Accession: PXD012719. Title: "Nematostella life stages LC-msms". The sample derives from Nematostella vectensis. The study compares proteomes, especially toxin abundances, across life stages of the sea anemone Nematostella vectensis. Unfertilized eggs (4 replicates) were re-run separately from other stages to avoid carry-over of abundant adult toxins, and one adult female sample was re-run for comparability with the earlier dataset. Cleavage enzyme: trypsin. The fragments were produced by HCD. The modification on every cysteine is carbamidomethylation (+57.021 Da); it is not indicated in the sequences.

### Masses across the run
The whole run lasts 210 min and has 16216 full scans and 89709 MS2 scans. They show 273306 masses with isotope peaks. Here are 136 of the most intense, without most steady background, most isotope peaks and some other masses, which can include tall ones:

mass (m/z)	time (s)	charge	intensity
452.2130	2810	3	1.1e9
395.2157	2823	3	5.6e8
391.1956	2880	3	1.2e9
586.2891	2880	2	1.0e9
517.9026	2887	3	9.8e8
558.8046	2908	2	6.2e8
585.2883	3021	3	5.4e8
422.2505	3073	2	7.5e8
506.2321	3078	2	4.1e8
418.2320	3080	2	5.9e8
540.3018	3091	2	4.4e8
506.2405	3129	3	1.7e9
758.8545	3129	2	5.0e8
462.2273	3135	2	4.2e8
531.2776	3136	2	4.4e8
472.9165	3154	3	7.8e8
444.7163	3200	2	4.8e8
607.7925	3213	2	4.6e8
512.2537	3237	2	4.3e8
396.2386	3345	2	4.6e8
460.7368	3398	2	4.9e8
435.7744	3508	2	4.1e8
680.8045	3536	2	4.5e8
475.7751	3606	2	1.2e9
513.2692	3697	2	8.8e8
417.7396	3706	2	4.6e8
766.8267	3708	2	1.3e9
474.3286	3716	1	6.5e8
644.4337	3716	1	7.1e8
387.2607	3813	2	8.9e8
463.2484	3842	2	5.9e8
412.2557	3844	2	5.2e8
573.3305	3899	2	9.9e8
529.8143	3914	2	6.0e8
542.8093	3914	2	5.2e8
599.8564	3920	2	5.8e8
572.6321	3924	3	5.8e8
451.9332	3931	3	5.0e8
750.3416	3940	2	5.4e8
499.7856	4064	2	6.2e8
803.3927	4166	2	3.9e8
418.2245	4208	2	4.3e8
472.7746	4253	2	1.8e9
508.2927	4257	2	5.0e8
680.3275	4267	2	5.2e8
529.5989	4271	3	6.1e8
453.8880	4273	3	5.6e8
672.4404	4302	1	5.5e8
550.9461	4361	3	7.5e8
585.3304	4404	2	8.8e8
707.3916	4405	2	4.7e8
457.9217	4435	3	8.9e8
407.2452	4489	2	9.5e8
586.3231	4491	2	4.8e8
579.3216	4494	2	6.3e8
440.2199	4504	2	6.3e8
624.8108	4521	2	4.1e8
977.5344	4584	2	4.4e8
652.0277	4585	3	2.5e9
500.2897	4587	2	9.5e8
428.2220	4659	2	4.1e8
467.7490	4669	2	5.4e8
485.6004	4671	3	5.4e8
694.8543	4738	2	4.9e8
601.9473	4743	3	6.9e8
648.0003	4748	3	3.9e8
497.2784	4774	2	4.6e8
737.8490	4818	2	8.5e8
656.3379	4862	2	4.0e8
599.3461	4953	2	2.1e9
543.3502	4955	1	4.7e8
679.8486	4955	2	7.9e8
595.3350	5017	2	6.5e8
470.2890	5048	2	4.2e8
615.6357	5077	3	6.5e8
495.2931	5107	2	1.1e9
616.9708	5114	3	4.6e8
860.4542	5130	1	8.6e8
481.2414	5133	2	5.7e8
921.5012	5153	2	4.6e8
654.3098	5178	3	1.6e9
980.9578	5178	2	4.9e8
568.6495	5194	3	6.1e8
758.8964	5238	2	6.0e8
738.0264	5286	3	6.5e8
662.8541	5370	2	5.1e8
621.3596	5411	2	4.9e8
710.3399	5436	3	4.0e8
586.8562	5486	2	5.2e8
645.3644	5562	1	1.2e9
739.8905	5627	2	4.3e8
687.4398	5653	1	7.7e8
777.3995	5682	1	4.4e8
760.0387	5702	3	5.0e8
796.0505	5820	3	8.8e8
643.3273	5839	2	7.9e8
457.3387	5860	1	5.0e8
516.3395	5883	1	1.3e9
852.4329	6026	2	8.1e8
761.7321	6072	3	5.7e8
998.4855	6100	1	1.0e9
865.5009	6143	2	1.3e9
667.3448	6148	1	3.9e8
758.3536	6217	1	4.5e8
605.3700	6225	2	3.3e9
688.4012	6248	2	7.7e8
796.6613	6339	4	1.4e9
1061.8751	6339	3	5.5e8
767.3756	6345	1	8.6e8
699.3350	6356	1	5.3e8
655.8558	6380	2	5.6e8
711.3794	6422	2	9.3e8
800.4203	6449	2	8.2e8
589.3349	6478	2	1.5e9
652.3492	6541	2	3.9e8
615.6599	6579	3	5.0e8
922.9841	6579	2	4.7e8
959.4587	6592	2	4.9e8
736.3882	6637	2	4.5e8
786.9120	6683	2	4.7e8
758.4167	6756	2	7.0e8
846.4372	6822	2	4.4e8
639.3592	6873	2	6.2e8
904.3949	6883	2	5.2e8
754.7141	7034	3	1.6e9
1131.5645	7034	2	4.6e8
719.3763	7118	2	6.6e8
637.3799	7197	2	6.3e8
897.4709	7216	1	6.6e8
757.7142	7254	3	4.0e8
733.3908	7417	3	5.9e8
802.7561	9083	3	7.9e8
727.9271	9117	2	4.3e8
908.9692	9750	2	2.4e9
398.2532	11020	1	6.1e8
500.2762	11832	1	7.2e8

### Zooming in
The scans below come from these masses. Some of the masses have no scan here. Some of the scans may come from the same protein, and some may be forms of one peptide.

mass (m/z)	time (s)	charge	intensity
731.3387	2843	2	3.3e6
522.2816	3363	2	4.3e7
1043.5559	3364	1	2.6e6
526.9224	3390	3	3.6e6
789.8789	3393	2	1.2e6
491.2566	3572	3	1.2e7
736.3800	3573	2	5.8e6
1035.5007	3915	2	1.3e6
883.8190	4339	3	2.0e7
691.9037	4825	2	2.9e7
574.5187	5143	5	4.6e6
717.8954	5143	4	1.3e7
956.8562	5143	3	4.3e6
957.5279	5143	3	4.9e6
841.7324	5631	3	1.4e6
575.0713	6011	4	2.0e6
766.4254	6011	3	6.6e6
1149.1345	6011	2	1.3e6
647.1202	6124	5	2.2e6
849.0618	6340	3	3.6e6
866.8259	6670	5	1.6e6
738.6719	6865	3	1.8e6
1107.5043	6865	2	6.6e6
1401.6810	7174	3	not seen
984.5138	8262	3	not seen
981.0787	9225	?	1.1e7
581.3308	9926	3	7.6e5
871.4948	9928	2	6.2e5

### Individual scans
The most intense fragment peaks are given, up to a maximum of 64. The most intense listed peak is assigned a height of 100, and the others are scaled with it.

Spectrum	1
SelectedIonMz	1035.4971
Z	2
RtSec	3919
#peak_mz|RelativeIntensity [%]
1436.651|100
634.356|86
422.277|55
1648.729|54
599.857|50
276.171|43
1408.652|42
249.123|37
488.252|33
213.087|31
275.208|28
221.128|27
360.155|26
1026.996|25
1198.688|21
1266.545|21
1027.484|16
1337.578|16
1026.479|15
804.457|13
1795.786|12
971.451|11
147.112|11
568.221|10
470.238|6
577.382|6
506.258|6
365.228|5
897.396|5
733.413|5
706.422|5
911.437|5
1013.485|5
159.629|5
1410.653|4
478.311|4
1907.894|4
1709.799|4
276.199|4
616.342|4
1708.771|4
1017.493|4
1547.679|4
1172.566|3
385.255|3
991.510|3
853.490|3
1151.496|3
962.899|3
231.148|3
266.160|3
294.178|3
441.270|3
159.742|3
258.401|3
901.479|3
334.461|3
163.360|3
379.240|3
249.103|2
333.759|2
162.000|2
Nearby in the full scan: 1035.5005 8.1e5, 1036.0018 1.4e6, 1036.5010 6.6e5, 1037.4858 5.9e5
Marked peaks:
mz,ion
147.11,y1 +K
275.21,y2 +K
422.28,y3 +F
634.36,y5 +PD
733.41,y6 +V
804.46,y7 +A
1708.77,y14
911.44,y15^2+ +I
249.12,b2 +TF
1151.50,b9
1266.55,b10 +D
1337.58,b11 +A
1436.65,b12 +V
1648.73,b14 +PD
1795.79,b15 +F
616.34,y5-H2O
901.48,y8-H2O
221.13,a2
1408.65,a12
1026.48,p-H2O^2+
1027.00,p-NH3^2+
213.09,internal-PD
276.17,internal-FK
360.16,internal-PDF
488.25,internal-PDFK
Hits:
1. TFICTENERDAVPDFKK, probability 99%
Source protein: phosphoenolpyruvate carboxykinase (GTP) (NEMVEDRAFT_v1g103590, A7S418)

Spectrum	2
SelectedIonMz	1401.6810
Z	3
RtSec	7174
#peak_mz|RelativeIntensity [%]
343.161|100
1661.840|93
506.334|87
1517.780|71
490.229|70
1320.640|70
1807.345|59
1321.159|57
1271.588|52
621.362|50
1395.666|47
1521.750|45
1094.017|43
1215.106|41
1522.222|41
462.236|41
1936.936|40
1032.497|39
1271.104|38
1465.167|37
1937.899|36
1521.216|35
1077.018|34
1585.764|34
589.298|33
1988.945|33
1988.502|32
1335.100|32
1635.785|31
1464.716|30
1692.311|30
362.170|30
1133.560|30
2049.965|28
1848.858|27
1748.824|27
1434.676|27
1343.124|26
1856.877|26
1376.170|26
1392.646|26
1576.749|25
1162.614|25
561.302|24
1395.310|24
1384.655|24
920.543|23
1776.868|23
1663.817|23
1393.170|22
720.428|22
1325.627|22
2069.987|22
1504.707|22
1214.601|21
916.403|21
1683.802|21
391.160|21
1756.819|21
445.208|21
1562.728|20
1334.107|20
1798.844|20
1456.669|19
Marked peaks:
mz,ion
506.33,y4
621.36,y5 +D
720.43,y6 +V
920.54,y8 +SL
1517.78,y13
1661.84,y15 +GS
1776.87,y16 +D
2049.97,y18 +IC
1094.02,y19^2+ +H
1214.60,y21^2+ +KI
1320.64,y23^2+ +PD
1384.66,y24^2+ +Q
1464.72,y25^2+ +C
1521.22,y26^2+ +L
1585.76,y27^2+ +E
1692.31,y29^2+ +NV
1756.82,y30^2+ +E
1807.35,y31^2+ +T
1856.88,y32^2+ +V
1325.63,y34^3+ +DF
343.16,b3 +VQD
490.23,b4 +F
589.30,b5 +V
1032.50,b9
1434.68,b12 +ELC
1562.73,b13 +Q
1077.02,b18^2+
1133.56,b19^2+ +I
1271.10,b21^2+ +CD
1343.12,b23^2+ +GS
1848.86,b32^2+
1376.17,y24-NH3^2+
1576.75,y27-H2O^2+
1683.80,y29-NH3^2+
1798.84,y31-NH3^2+
916.40,b8-NH3
1334.11,b23-H2O^2+
462.24,a4
561.30,a5
1395.31,p-H2O^3+
1395.67,p-NH3^3+
362.17,internal-DFV
391.16,internal-QDF
1215.11,y21^2+ iso1
Hits:
1. VQDFVTENVELCQPDKIHICDGSPEENQSLVDFLVK picked at isotope +1, probability 99%
Source protein: phosphoenolpyruvate carboxykinase (GTP) (NEMVEDRAFT_v1g103590, A7S418)

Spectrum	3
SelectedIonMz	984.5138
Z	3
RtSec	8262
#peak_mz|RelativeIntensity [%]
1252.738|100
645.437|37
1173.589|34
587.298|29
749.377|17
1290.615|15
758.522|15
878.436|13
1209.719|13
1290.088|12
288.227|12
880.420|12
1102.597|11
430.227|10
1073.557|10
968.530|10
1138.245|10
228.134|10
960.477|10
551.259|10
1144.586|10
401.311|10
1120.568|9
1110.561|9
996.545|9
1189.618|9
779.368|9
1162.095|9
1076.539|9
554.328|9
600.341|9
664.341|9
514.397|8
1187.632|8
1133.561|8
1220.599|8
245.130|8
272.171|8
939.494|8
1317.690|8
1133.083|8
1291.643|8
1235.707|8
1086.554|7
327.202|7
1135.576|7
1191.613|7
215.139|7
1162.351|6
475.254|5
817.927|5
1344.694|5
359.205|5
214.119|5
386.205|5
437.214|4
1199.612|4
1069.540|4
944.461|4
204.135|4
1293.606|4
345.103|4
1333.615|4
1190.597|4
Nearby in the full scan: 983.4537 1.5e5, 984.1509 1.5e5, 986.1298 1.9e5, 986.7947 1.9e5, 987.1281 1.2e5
Marked peaks:
mz,ion
204.14,y2 +GK
430.23,y4 +PE
960.48,y9
1073.56,y10 +I
1317.69,y12 +ML
817.93,b15^2+
996.55,b18^2+ +MLI
Hits:
1. IASN(deam)IALKEGWLAEHMLIMALTNPEGK, probability 50%
2. IASNIALKEGWLAEHMLIMALTNPEGK picked at isotope +1, probability 10%
Either deamidation, or the instrument picked a heavier isotope.
Source protein: phosphoenolpyruvate carboxykinase (GTP) (NEMVEDRAFT_v1g103590, A7S418), if the peptide is right

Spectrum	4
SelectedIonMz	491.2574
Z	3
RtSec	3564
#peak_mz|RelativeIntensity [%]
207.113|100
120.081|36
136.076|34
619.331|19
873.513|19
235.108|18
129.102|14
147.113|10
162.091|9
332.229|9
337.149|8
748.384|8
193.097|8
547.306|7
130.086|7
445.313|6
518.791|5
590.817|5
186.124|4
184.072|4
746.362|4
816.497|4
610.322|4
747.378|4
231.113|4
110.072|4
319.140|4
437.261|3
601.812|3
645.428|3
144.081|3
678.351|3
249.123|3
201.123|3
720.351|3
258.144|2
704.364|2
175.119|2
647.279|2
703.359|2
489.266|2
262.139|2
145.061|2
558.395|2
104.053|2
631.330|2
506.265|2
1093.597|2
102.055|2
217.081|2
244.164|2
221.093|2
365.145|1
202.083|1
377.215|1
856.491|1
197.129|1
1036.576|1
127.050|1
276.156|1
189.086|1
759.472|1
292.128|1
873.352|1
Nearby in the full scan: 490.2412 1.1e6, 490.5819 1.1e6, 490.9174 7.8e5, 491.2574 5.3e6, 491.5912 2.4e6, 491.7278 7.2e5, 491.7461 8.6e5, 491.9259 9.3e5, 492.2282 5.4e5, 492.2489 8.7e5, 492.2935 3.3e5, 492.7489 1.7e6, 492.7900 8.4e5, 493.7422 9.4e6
Marked peaks:
mz,ion
147.11,y1 +K
332.23,y3 +GK
445.31,y4 +L
558.40,y5 +L
645.43,y6 +S
759.47,y7 +N
816.50,y8 +G
873.51,y9 +G
437.26,y9^2+
1036.58,y10 +Y
518.79,y10^2+
1093.60,y11 +G
547.31,y11^2+
590.82,y12^2+ +S
619.33,y13^2+ +G
235.11,b2 +SF
292.13,b3 +G
129.10,y1-H2O
130.09,y1-NH3
856.49,y9-NH3
610.32,y13-H2O^2+
207.11,a2
127.05,internal-GS-H2O
145.06,internal-GS
184.07,internal-NS-H2O
186.12,internal-GK
193.10,internal-GY-CO
201.12,internal-SL
202.08,internal-NS
221.09,internal-GY
365.15,internal-GSGY
120.08,F immonium
136.08,Y immonium
Hits:
1. SFGSGYGGNSLLGKK, probability 99%
Source protein: phosphoenolpyruvate carboxykinase (GTP) (NEMVEDRAFT_v1g103590, A7S418)

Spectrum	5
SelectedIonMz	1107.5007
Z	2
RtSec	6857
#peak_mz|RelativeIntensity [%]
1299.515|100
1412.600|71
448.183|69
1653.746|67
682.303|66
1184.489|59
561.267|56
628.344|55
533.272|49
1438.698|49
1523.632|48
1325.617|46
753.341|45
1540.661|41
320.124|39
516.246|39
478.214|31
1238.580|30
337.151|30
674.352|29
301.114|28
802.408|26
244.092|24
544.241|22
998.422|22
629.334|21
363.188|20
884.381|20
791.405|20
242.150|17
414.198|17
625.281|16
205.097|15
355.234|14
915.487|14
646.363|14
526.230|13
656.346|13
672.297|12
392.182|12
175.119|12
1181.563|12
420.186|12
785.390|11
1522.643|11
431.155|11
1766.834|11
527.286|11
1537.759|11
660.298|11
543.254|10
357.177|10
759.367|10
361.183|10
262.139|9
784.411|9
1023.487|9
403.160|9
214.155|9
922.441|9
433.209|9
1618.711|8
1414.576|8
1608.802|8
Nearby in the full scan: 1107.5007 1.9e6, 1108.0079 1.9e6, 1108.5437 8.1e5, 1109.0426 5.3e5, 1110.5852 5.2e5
Marked peaks:
mz,ion
262.14,y2 +DK
363.19,y3 +T
478.21,y4 +D
625.28,y5 +F
682.30,y6 +G
753.34,y7 +A
884.38,y8 +M
998.42,y9 +N
1184.49,y11 +GE
1299.52,y12 +D
1412.60,y13 +I
1540.66,y14 +Q
1653.75,y15 +L
1766.83,y16 +I
205.10,b2 +FG
320.12,b3 +D
448.18,b4 +Q
561.27,b5 +I
674.35,b6 +L
802.41,b7 +Q
915.49,b8 +I
1522.64,y14-H2O
1523.63,y14-NH3
431.16,b4-NH3
543.25,b5-H2O
544.24,b5-NH3
656.35,b6-H2O
785.39,b7-NH3
420.19,a4
533.27,a5
214.16,internal-QI-CO
242.15,internal-QI
244.09,internal-DQ
301.11,internal-GDQ
355.23,internal-QIL
357.18,internal-DQI
414.20,internal-GDQI
Hits:
1. FGDQILQIDGENMAGFDTDK, probability 99%
Source protein: PDZ domain-containing protein (NEMVEDRAFT_v1g101975, A7S2D9)

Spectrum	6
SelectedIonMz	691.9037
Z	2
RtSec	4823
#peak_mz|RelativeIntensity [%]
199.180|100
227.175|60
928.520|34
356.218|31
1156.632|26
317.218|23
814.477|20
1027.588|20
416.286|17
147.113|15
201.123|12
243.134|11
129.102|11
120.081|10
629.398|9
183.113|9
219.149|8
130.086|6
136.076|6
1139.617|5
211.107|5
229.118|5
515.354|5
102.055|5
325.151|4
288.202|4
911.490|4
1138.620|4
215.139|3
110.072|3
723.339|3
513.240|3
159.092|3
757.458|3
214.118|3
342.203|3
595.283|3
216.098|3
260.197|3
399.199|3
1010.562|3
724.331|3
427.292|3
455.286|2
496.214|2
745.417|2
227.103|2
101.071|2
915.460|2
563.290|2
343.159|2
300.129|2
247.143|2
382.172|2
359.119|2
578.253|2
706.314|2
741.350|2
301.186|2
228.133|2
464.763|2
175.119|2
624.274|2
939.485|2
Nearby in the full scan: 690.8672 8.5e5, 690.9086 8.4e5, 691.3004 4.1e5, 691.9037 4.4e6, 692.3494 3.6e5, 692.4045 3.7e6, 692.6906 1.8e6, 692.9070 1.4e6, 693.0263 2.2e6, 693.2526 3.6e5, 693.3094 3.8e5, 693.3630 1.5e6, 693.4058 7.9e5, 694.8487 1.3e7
Marked peaks:
mz,ion
147.11,y1 +K
260.20,y2 +L
317.22,y3 +G
416.29,y4 +V
515.35,y5 +V
629.40,y6 +N
757.46,y7 +Q
814.48,y8 +G
928.52,y9 +N
464.76,y9^2+
1027.59,y10 +V
1156.63,y11 +E
227.18,b2 +LI
356.22,b3 +E
455.29,b4 +V
129.10,y1-H2O
130.09,y1-NH3
911.49,y9-NH3
1010.56,y10-NH3
1138.62,y11-H2O
199.18,a2
427.29,a4
201.12,internal-EV-CO
211.11,internal-EV-H2O
214.12,internal-VN
215.14,internal-IE-CO
229.12,internal-EV
243.13,internal-IE
300.13,internal-NGQ
325.15,internal-EVN-H2O
342.20,internal-IEV
343.16,internal-EVN
399.20,internal-VNGQ
101.07,Q immonium
102.06,E immonium
1139.62,y11-H2O iso1
Hits:
1. LIEVNGQNVVGLK, probability 99%
Source protein: PDZ domain-containing protein (NEMVEDRAFT_v1g101975, A7S2D9)

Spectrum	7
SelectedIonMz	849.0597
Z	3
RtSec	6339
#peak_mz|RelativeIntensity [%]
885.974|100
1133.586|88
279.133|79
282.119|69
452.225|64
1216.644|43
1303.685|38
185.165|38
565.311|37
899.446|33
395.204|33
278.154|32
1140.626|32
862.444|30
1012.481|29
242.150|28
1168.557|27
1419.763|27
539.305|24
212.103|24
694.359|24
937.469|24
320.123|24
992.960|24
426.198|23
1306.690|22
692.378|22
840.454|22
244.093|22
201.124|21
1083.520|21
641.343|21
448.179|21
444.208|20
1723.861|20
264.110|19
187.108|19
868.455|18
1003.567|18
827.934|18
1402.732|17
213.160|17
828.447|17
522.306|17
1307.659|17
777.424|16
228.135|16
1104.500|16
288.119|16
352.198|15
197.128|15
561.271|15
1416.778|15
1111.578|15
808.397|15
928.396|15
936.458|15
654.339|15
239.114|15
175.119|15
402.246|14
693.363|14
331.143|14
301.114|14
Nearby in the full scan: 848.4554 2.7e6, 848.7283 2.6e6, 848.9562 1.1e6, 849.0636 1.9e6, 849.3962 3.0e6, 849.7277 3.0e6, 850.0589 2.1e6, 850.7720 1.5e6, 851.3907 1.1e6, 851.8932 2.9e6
Marked peaks:
mz,ion
278.15,y2 +MK
693.36,y6
808.40,y7 +D
1012.48,y9 +GF
1083.52,y10 +A
992.96,y18^2+
320.12,b3 +FGD
448.18,b4 +Q
561.27,b5 +I
Hits:
1. FGDQILQIDGEN(deam)MAGFDTDKAMK, probability 40%
2. FGDQILQ(deam)IDGENMAGFDTDKAMK, probability 40%
Positional isomers that this scan does not fully resolve.
Source protein: PDZ domain-containing protein (NEMVEDRAFT_v1g101975, A7S2D9), if the peptide is right

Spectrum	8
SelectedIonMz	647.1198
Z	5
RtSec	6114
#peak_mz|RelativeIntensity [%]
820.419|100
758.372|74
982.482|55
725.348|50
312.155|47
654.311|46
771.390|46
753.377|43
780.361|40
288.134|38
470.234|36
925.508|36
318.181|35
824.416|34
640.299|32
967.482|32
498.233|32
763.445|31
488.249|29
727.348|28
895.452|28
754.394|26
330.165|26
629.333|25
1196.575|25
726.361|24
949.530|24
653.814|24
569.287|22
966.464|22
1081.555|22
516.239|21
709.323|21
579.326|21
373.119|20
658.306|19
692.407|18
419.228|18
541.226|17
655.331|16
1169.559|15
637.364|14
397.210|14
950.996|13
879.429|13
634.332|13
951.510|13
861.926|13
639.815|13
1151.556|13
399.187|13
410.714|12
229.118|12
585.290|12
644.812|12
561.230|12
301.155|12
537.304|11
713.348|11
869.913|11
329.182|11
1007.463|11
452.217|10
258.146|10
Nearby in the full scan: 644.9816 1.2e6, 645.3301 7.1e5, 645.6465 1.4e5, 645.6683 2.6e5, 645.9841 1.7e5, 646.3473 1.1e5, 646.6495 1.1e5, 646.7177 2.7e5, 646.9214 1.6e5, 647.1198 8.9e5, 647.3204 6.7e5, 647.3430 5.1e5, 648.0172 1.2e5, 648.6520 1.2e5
Marked peaks:
mz,ion
537.30,y4
820.42,y7 +PAD
410.71,y7^2+
967.48,y8 +F
951.00,y16^2+
634.33,y16^3+
758.37,y19^3+ +PCD
658.31,b6
771.39,b7 +L
541.23,b5-H2O
640.30,b6-H2O
753.38,b7-H2O
470.23,b8-H2O^2+
1196.58,b20-H2O^2+
373.12,internal-PCD
561.23,internal-PADNY
Hits:
1. EGEKDVLWPCDPDRTIITHFPADNYIK picked at isotope +2, probability 90%
Source protein: phosphoenolpyruvate carboxykinase (GTP) (NEMVEDRAFT_v1g103590, A7S418)

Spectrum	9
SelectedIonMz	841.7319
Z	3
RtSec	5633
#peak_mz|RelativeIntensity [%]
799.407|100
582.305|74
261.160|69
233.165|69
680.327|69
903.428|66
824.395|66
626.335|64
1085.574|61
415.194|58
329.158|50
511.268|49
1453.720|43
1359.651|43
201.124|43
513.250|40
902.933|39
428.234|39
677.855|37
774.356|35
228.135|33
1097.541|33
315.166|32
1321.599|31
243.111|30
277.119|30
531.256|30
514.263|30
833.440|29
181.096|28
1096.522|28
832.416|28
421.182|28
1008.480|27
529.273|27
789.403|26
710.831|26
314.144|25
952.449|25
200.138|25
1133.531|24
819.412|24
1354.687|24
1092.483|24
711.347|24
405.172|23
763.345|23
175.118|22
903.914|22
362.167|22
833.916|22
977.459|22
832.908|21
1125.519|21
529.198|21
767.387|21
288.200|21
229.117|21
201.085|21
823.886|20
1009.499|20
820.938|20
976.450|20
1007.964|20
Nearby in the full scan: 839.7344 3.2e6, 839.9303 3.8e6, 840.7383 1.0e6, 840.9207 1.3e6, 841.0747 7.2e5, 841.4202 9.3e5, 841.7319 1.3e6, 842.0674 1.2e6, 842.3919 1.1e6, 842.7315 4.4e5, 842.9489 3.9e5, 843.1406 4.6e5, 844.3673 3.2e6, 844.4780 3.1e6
Marked peaks:
mz,ion
421.18,y3 +NCK
1125.52,y9
1359.65,y11 +PH
680.33,y11^2+
774.36,y13^2+ +GM
823.89,y14^2+ +V
902.93,y16^2+ +SA
952.45,y17^2+ +V
362.17,b3 +VDF
1007.96,y18-NH3^2+
903.43,y16^2+ iso1
Hits:
1. VDFEQVSAVGMPHNQTFTINCK picked at isotope +1, probability 85%
Source protein: DRBM domain-containing protein (NEMVEDRAFT_v1g232572, A7S1J6)

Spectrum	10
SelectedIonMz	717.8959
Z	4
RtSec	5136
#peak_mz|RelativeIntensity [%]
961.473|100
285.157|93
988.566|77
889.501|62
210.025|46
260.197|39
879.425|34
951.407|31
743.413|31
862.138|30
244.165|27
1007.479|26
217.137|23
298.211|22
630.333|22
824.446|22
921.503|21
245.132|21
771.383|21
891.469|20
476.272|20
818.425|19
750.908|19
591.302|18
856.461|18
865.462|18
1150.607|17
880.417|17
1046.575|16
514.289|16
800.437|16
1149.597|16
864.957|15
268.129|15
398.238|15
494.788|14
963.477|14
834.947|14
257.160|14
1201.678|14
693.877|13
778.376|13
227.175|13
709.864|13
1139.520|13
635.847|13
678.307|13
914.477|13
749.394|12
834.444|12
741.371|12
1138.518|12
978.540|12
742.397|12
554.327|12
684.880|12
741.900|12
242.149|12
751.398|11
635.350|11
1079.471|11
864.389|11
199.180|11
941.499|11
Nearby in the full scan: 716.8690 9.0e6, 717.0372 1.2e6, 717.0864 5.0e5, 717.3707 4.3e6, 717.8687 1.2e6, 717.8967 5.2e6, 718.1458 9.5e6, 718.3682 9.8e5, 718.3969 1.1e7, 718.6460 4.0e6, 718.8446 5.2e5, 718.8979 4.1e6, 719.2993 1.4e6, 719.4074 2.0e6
Marked peaks:
mz,ion
260.20,y2 +IK
476.27,y4 +SE
591.30,y5 +D
889.50,y8 +GLK
988.57,y9 +V
494.79,y9^2+
1201.68,y11 +NV
693.88,y13^2+ +GQ
750.91,y14^2+ +N
800.44,y15^2+ +V
864.96,y16^2+ +E
921.50,y17^2+ +I
1046.58,y19^2+ +HL
824.45,y22^3+ +IEH
862.14,y23^3+ +L
285.16,b3 +NGL
398.24,b4 +L
914.48,b8
514.29,b9^2+ +L
635.35,b11^2+ +IE
684.88,b12^2+ +V
741.90,b13^2+ +N
834.44,b15^2+ +GQ
891.47,b16^2+ +N
742.40,y14-NH3^2+
268.13,b3-NH3
257.16,a3
199.18,internal-LL-CO
227.18,internal-LL
635.85,b11^2+ iso1
834.95,b15^2+ iso1
865.46,y16^2+ iso1
Hits:
1. NGLLIEHHLIEVNGQNVVGLKDSEIK, probability 99%
Source protein: PDZ domain-containing protein (NEMVEDRAFT_v1g101975, A7S2D9)

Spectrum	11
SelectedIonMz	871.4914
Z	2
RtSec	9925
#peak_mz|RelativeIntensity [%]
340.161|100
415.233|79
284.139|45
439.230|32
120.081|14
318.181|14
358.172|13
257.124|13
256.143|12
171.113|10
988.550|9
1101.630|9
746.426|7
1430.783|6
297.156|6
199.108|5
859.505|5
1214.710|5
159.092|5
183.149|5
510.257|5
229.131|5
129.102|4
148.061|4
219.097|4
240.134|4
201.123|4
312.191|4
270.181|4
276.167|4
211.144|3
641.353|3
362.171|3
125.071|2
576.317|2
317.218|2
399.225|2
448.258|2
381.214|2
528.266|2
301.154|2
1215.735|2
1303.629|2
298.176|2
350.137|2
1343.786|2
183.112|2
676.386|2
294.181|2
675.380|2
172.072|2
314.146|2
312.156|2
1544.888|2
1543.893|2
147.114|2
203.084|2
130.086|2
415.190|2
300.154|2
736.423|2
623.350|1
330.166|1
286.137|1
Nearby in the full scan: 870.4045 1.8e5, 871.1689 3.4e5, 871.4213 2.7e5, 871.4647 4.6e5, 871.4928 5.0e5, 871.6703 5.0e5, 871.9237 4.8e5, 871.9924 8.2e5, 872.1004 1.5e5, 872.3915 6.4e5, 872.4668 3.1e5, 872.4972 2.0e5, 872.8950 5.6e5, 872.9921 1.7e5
Marked peaks:
mz,ion
147.11,y1 +K
317.22,y3 +GI
448.26,y4 +M
576.32,y5 +Q
675.38,y6 +V
746.43,y7 +A
859.51,y8 +L
988.55,y9 +E
1101.63,y10 +L
1214.71,y11 +L
1343.79,y12 +E
1430.78,y13 +S
1543.89,y14 +I
199.11,b2 +TP
312.19,b3 +I
399.23,b4 +S
528.27,b5 +E
641.35,b6 +L
129.10,y1-H2O
130.09,y1-NH3
294.18,b3-H2O
381.21,b4-H2O
510.26,b5-H2O
623.35,b6-H2O
736.42,b7-H2O
171.11,a2
1544.89,y14 iso1
Hits:
1. TPISELLELAVQMGIK, probability 99%
Source protein: DRBM domain-containing protein (NEMVEDRAFT_v1g232572, A7S1J6)

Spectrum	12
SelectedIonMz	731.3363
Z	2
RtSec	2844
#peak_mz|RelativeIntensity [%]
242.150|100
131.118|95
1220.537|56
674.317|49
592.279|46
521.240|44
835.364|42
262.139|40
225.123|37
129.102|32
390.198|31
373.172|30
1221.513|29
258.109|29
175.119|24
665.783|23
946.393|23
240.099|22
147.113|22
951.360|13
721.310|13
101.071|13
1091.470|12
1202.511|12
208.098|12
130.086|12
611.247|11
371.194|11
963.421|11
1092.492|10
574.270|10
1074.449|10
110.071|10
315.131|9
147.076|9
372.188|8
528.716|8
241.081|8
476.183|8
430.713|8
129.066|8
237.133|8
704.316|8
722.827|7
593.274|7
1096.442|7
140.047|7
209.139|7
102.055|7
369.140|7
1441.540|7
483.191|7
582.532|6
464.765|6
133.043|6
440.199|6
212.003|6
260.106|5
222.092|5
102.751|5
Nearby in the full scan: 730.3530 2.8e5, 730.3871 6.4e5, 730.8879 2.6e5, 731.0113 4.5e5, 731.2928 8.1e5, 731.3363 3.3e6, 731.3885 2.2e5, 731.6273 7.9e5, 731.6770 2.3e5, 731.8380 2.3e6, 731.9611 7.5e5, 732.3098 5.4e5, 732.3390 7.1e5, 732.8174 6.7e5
Marked peaks:
mz,ion
147.11,y1 +K
262.14,y2 +D
390.20,y3 +Q
521.24,y4 +M
592.28,y5 +A
721.31,y6 +E
835.36,y7 +N
963.42,y8 +Q
1091.47,y9 +Q
1220.54,y10 +E
242.15,b2 +LQ
371.19,b3 +E
129.10,y1-H2O
130.09,y1-NH3
372.19,y3-H2O
373.17,y3-NH3
574.27,y5-H2O
946.39,y8-NH3
1074.45,y9-NH3
1202.51,y10-H2O
665.78,y11-H2O^2+
225.12,b2-NH3
722.83,p-NH3^2+
240.10,internal-QE-H2O
258.11,internal-QE
260.11,internal-MQ
315.13,internal-NEA
101.07,Q immonium
102.06,E immonium
Hits:
1. LQEQQNEAMQDK, probability 99%
Source protein: Uncharacterized protein (NEMVEDRAFT_v1g238986, A7RKU1)

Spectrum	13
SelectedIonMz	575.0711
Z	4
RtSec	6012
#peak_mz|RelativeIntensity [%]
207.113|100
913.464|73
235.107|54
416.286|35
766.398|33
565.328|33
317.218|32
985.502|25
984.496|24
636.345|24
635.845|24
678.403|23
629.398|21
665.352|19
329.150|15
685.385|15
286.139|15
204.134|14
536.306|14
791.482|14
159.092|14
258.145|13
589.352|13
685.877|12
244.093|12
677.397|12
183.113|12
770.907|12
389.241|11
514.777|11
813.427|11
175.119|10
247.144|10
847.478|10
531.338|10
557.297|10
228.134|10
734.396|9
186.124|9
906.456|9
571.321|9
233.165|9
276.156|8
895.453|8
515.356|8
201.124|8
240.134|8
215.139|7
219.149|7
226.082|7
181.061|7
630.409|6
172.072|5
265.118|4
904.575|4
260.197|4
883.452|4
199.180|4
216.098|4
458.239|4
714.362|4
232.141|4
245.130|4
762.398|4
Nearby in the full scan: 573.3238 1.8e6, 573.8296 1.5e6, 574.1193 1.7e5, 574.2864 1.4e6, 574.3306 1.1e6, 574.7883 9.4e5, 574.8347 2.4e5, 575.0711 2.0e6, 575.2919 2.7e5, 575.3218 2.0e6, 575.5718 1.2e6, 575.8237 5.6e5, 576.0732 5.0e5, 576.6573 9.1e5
Relative to scan 6, the neutral mass is about 914.46 Da heavier. Shared peaks include scan 6's y2, y3, y4, y5 and y6.
Marked peaks:
mz,ion
260.20,y2 +LK
317.22,y3 +G
416.29,y4 +V
515.36,y5 +V
629.40,y6 +N
286.14,b3 +N(deam)GL
458.24,b8^2+
514.78,b9^2+ +L
571.32,b10^2+ +I
635.85,b11^2+ +E
685.39,b12^2+ +V
770.91,b14^2+ +NG
762.40,b14-NH3^2+
883.45,b16-NH3^2+
258.15,a3
636.35,b11^2+ iso1
Hits:
1. N(deam)GLLIEHHLIEVNGQNVVGLK, probability 95%
Source protein: PDZ domain-containing protein (NEMVEDRAFT_v1g101975, A7S2D9)

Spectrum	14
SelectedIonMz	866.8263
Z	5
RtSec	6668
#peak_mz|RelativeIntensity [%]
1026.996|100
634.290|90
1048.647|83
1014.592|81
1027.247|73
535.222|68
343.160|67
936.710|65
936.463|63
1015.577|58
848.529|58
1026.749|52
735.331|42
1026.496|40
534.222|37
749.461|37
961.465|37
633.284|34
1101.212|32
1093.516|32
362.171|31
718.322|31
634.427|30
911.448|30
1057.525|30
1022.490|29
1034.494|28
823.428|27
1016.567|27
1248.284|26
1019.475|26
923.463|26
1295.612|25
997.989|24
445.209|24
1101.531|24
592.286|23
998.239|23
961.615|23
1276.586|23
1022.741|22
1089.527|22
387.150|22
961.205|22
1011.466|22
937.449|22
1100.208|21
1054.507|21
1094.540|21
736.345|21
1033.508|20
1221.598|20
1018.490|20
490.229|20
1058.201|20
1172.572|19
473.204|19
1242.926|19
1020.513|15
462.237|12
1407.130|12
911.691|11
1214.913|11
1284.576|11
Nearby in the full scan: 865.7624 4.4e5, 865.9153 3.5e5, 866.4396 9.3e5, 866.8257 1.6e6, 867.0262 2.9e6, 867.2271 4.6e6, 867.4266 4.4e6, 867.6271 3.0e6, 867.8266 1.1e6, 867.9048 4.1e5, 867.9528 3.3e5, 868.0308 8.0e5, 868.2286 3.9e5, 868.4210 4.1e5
Marked peaks:
mz,ion
634.43,y5
749.46,y6 +D
848.53,y7 +V
961.62,y8 +L
1048.65,y9 +S
823.43,y14^2+
1089.53,y19^2+
923.46,y24^3+
1100.21,y28^3+
343.16,b3 +VQD
490.23,b4 +F
473.20,b4-NH3
462.24,a4
362.17,internal-DFV
Hits:
1. VQDFVTENVELCQPDKIHICDGSPEENQSLVDFLVKK, probability 90%
Source protein: phosphoenolpyruvate carboxykinase (GTP) (NEMVEDRAFT_v1g103590, A7S418)

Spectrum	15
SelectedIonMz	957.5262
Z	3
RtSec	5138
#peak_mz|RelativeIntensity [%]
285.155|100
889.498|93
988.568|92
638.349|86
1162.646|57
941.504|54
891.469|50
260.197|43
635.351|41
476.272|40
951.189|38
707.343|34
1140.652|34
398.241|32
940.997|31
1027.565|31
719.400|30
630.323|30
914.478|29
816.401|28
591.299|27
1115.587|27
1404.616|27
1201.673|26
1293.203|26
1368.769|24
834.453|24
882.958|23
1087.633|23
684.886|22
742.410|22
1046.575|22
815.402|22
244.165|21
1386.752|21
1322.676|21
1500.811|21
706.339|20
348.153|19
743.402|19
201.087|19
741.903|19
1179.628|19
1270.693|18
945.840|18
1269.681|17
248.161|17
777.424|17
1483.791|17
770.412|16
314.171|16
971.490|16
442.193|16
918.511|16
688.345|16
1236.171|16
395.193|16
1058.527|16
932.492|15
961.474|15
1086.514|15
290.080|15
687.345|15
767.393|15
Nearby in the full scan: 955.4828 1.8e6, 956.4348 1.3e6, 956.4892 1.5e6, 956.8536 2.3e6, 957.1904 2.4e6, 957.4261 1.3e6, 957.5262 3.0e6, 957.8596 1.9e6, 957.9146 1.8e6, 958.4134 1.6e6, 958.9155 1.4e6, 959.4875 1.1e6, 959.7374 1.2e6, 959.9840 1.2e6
Marked peaks:
mz,ion
260.20,y2 +IK
476.27,y4 +SE
591.30,y5 +D
719.40,y6 +K
889.50,y8 +GL
988.57,y9 +V
1087.63,y10 +V
1201.67,y11 +N
1386.75,y13 +GQ
1500.81,y14 +N
1046.58,y19^2+
1179.63,y21^2+ +EH
1236.17,y22^2+ +I
285.16,b3 +NGL
398.24,b4 +L
777.42,b7 +IEH
914.48,b8 +H
1027.57,b9 +L
1140.65,b10 +I
1269.68,b11 +E
635.35,b11^2+
1368.77,b12 +V
684.89,b12^2+
741.90,b13^2+ +N
770.41,b14^2+ +G
834.45,b15^2+ +Q
891.47,b16^2+ +N
941.00,b17^2+ +V
1483.79,y14-NH3
882.96,b16-NH3^2+
932.49,b17-NH3^2+
951.19,p-NH3^3+
742.41,b13^2+ iso1
941.50,b17^2+ iso1
1270.69,b11 iso1
Hits:
1. NGLLIEHHLIEVNGQNVVGLKDSEIK picked at isotope +2, probability 99%
Source protein: PDZ domain-containing protein (NEMVEDRAFT_v1g101975, A7S2D9)

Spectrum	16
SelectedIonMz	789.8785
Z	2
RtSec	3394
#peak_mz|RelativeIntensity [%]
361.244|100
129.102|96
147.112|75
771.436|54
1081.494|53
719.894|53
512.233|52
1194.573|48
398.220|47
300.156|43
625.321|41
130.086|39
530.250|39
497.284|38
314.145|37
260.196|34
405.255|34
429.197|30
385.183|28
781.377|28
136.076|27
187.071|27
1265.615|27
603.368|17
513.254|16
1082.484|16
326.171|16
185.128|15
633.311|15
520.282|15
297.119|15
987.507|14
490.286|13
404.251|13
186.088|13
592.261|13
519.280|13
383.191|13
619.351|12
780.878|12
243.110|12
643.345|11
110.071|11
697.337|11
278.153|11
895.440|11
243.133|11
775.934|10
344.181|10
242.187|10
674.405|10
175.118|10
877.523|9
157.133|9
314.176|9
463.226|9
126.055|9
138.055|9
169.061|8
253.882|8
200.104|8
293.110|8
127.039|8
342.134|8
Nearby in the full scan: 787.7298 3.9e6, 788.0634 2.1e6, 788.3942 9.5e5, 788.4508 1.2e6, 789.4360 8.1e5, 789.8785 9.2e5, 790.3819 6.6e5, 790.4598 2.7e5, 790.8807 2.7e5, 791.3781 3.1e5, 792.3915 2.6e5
Marked peaks:
mz,ion
147.11,y1 +K
278.15,y2 +M
592.26,y5 +PGC
895.44,y7 +RF
1081.49,y9 +GE
1194.57,y10 +L
1265.62,y11 +A
633.31,y11^2+
697.34,y12^2+ +Q
186.09,b2 +AN
314.15,b3 +Q
385.18,b4 +A
987.51,b9
129.10,y1-H2O
130.09,y1-NH3
169.06,b2-NH3
297.12,b3-NH3
780.88,p-H2O^2+
781.38,p-NH3^2+
300.16,internal-LGE
Hits:
1. ANQALGERFPGCMK, probability 99%
Source protein: phosphoenolpyruvate carboxykinase (GTP) (NEMVEDRAFT_v1g103590, A7S418)

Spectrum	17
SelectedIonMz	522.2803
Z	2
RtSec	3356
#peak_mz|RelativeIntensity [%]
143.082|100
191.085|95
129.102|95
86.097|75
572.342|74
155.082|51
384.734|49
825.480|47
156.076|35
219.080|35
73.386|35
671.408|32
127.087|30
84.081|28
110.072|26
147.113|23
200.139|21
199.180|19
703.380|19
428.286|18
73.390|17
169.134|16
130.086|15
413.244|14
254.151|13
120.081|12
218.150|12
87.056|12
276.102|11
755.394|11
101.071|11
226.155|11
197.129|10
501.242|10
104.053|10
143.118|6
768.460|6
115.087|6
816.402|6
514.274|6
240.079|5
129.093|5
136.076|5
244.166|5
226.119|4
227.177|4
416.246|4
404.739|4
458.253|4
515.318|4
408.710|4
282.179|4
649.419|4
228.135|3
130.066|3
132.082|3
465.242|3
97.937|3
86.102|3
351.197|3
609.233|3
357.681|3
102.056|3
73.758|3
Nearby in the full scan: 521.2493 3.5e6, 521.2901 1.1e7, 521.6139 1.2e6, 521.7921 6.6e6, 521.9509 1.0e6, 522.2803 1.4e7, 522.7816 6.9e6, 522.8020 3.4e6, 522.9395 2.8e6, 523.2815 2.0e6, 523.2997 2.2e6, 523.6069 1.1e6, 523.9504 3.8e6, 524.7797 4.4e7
Marked peaks:
mz,ion
147.11,y1 +K
218.15,y2 +A
428.29,y4 +PI
515.32,y5 +S
572.34,y6 +G
671.41,y7 +V
768.46,y8 +P
384.73,y8^2+
825.48,y9 +G
413.24,y9^2+
219.08,b2 +SM
276.10,b3 +G
129.10,y1-H2O
130.09,y1-NH3
200.14,y2-H2O
191.09,a2
127.09,internal-GP-CO
155.08,internal-GP
169.13,internal-PV-CO
197.13,internal-PV
254.15,internal-GPV
282.18,internal-PIA
84.08,K-NH3 immonium
86.10,L/I immonium
104.05,M immonium
Hits:
1. SMGPVGSPIAK, probability 99%
Source protein: phosphoenolpyruvate carboxykinase (GTP) (NEMVEDRAFT_v1g103590, A7S418)

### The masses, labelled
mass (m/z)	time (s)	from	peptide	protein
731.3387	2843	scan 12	LQEQQNEAMQDK	Uncharacterized protein (A7RKU1)
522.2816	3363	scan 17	SMGPVGSPIAK	phosphoenolpyruvate carboxykinase (GTP) (A7S418)
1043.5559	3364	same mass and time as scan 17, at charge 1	SMGPVGSPIAK	phosphoenolpyruvate carboxykinase (GTP) (A7S418)
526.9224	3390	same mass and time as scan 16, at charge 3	ANQALGERFPGCMK	phosphoenolpyruvate carboxykinase (GTP) (A7S418)
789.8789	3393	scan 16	ANQALGERFPGCMK	phosphoenolpyruvate carboxykinase (GTP) (A7S418)
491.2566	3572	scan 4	SFGSGYGGNSLLGKK	phosphoenolpyruvate carboxykinase (GTP) (A7S418)
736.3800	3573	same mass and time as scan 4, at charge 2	SFGSGYGGNSLLGKK	phosphoenolpyruvate carboxykinase (GTP) (A7S418)
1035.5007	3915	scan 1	TFICTENERDAVPDFKK	phosphoenolpyruvate carboxykinase (GTP) (A7S418)
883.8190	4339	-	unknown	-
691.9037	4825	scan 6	LIEVNGQNVVGLK	PDZ domain-containing protein (A7S2D9)
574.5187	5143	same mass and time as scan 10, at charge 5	NGLLIEHHLIEVNGQNVVGLKDSEIK	PDZ domain-containing protein (A7S2D9)
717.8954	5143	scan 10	NGLLIEHHLIEVNGQNVVGLKDSEIK	PDZ domain-containing protein (A7S2D9)
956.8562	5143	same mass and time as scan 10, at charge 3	NGLLIEHHLIEVNGQNVVGLKDSEIK	PDZ domain-containing protein (A7S2D9)
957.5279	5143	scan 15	NGLLIEHHLIEVNGQNVVGLKDSEIK picked at isotope +2	PDZ domain-containing protein (A7S2D9)
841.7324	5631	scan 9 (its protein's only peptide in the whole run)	VDFEQVSAVGMPHNQTFTINCK picked at isotope +1	DRBM domain-containing protein (A7S1J6) (rests on one peptide)
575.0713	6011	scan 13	N(deam)GLLIEHHLIEVNGQNVVGLK	PDZ domain-containing protein (A7S2D9)
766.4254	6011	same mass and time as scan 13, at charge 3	N(deam)GLLIEHHLIEVNGQNVVGLK	PDZ domain-containing protein (A7S2D9)
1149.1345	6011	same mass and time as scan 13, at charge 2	N(deam)GLLIEHHLIEVNGQNVVGLK	PDZ domain-containing protein (A7S2D9)
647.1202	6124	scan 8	EGEKDVLWPCDPDRTIITHFPADNYIK picked at isotope +2	phosphoenolpyruvate carboxykinase (GTP) (A7S418)
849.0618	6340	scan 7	FGDQILQIDGEN(deam)MAGFDTDKAMK (only a guess)	PDZ domain-containing protein (A7S2D9), if the peptide is right
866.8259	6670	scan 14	VQDFVTENVELCQPDKIHICDGSPEENQSLVDFLVKK	phosphoenolpyruvate carboxykinase (GTP) (A7S418)
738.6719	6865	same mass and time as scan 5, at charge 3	FGDQILQIDGENMAGFDTDK	PDZ domain-containing protein (A7S2D9)
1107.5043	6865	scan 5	FGDQILQIDGENMAGFDTDK	PDZ domain-containing protein (A7S2D9)
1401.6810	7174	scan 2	VQDFVTENVELCQPDKIHICDGSPEENQSLVDFLVK picked at isotope +1	phosphoenolpyruvate carboxykinase (GTP) (A7S418)
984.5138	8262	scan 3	IASN(deam)IALKEGWLAEHMLIMALTNPEGK (uncertain)	phosphoenolpyruvate carboxykinase (GTP) (A7S418), if the peptide is right
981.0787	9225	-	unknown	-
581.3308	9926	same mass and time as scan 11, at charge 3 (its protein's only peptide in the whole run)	TPISELLELAVQMGIK	DRBM domain-containing protein (A7S1J6) (rests on one peptide)
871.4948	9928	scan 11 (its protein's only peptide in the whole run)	TPISELLELAVQMGIK	DRBM domain-containing protein (A7S1J6) (rests on one peptide)

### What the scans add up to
- Scans 1, 2, 4, 8, 14, 16 and 17: 7 peptides of phosphoenolpyruvate carboxykinase (GTP) (NEMVEDRAFT_v1g103590, A7S418). These scans cover residues 20-56, 85-101, 119-132, 142-152 and 199-240 of its 622 residues. Scan 3 may belong here too.
- Scans 5, 6, 10, 13 and 15: 4 peptides of PDZ domain-containing protein (NEMVEDRAFT_v1g101975, A7S2D9). These scans cover residues 116-135 and 192-217 of its 260 residues. Scan 7 may belong here too.
- Scans 9 and 11: 2 peptides of DRBM domain-containing protein (NEMVEDRAFT_v1g232572, A7S1J6). These scans cover residues 34-71 of its 118 residues.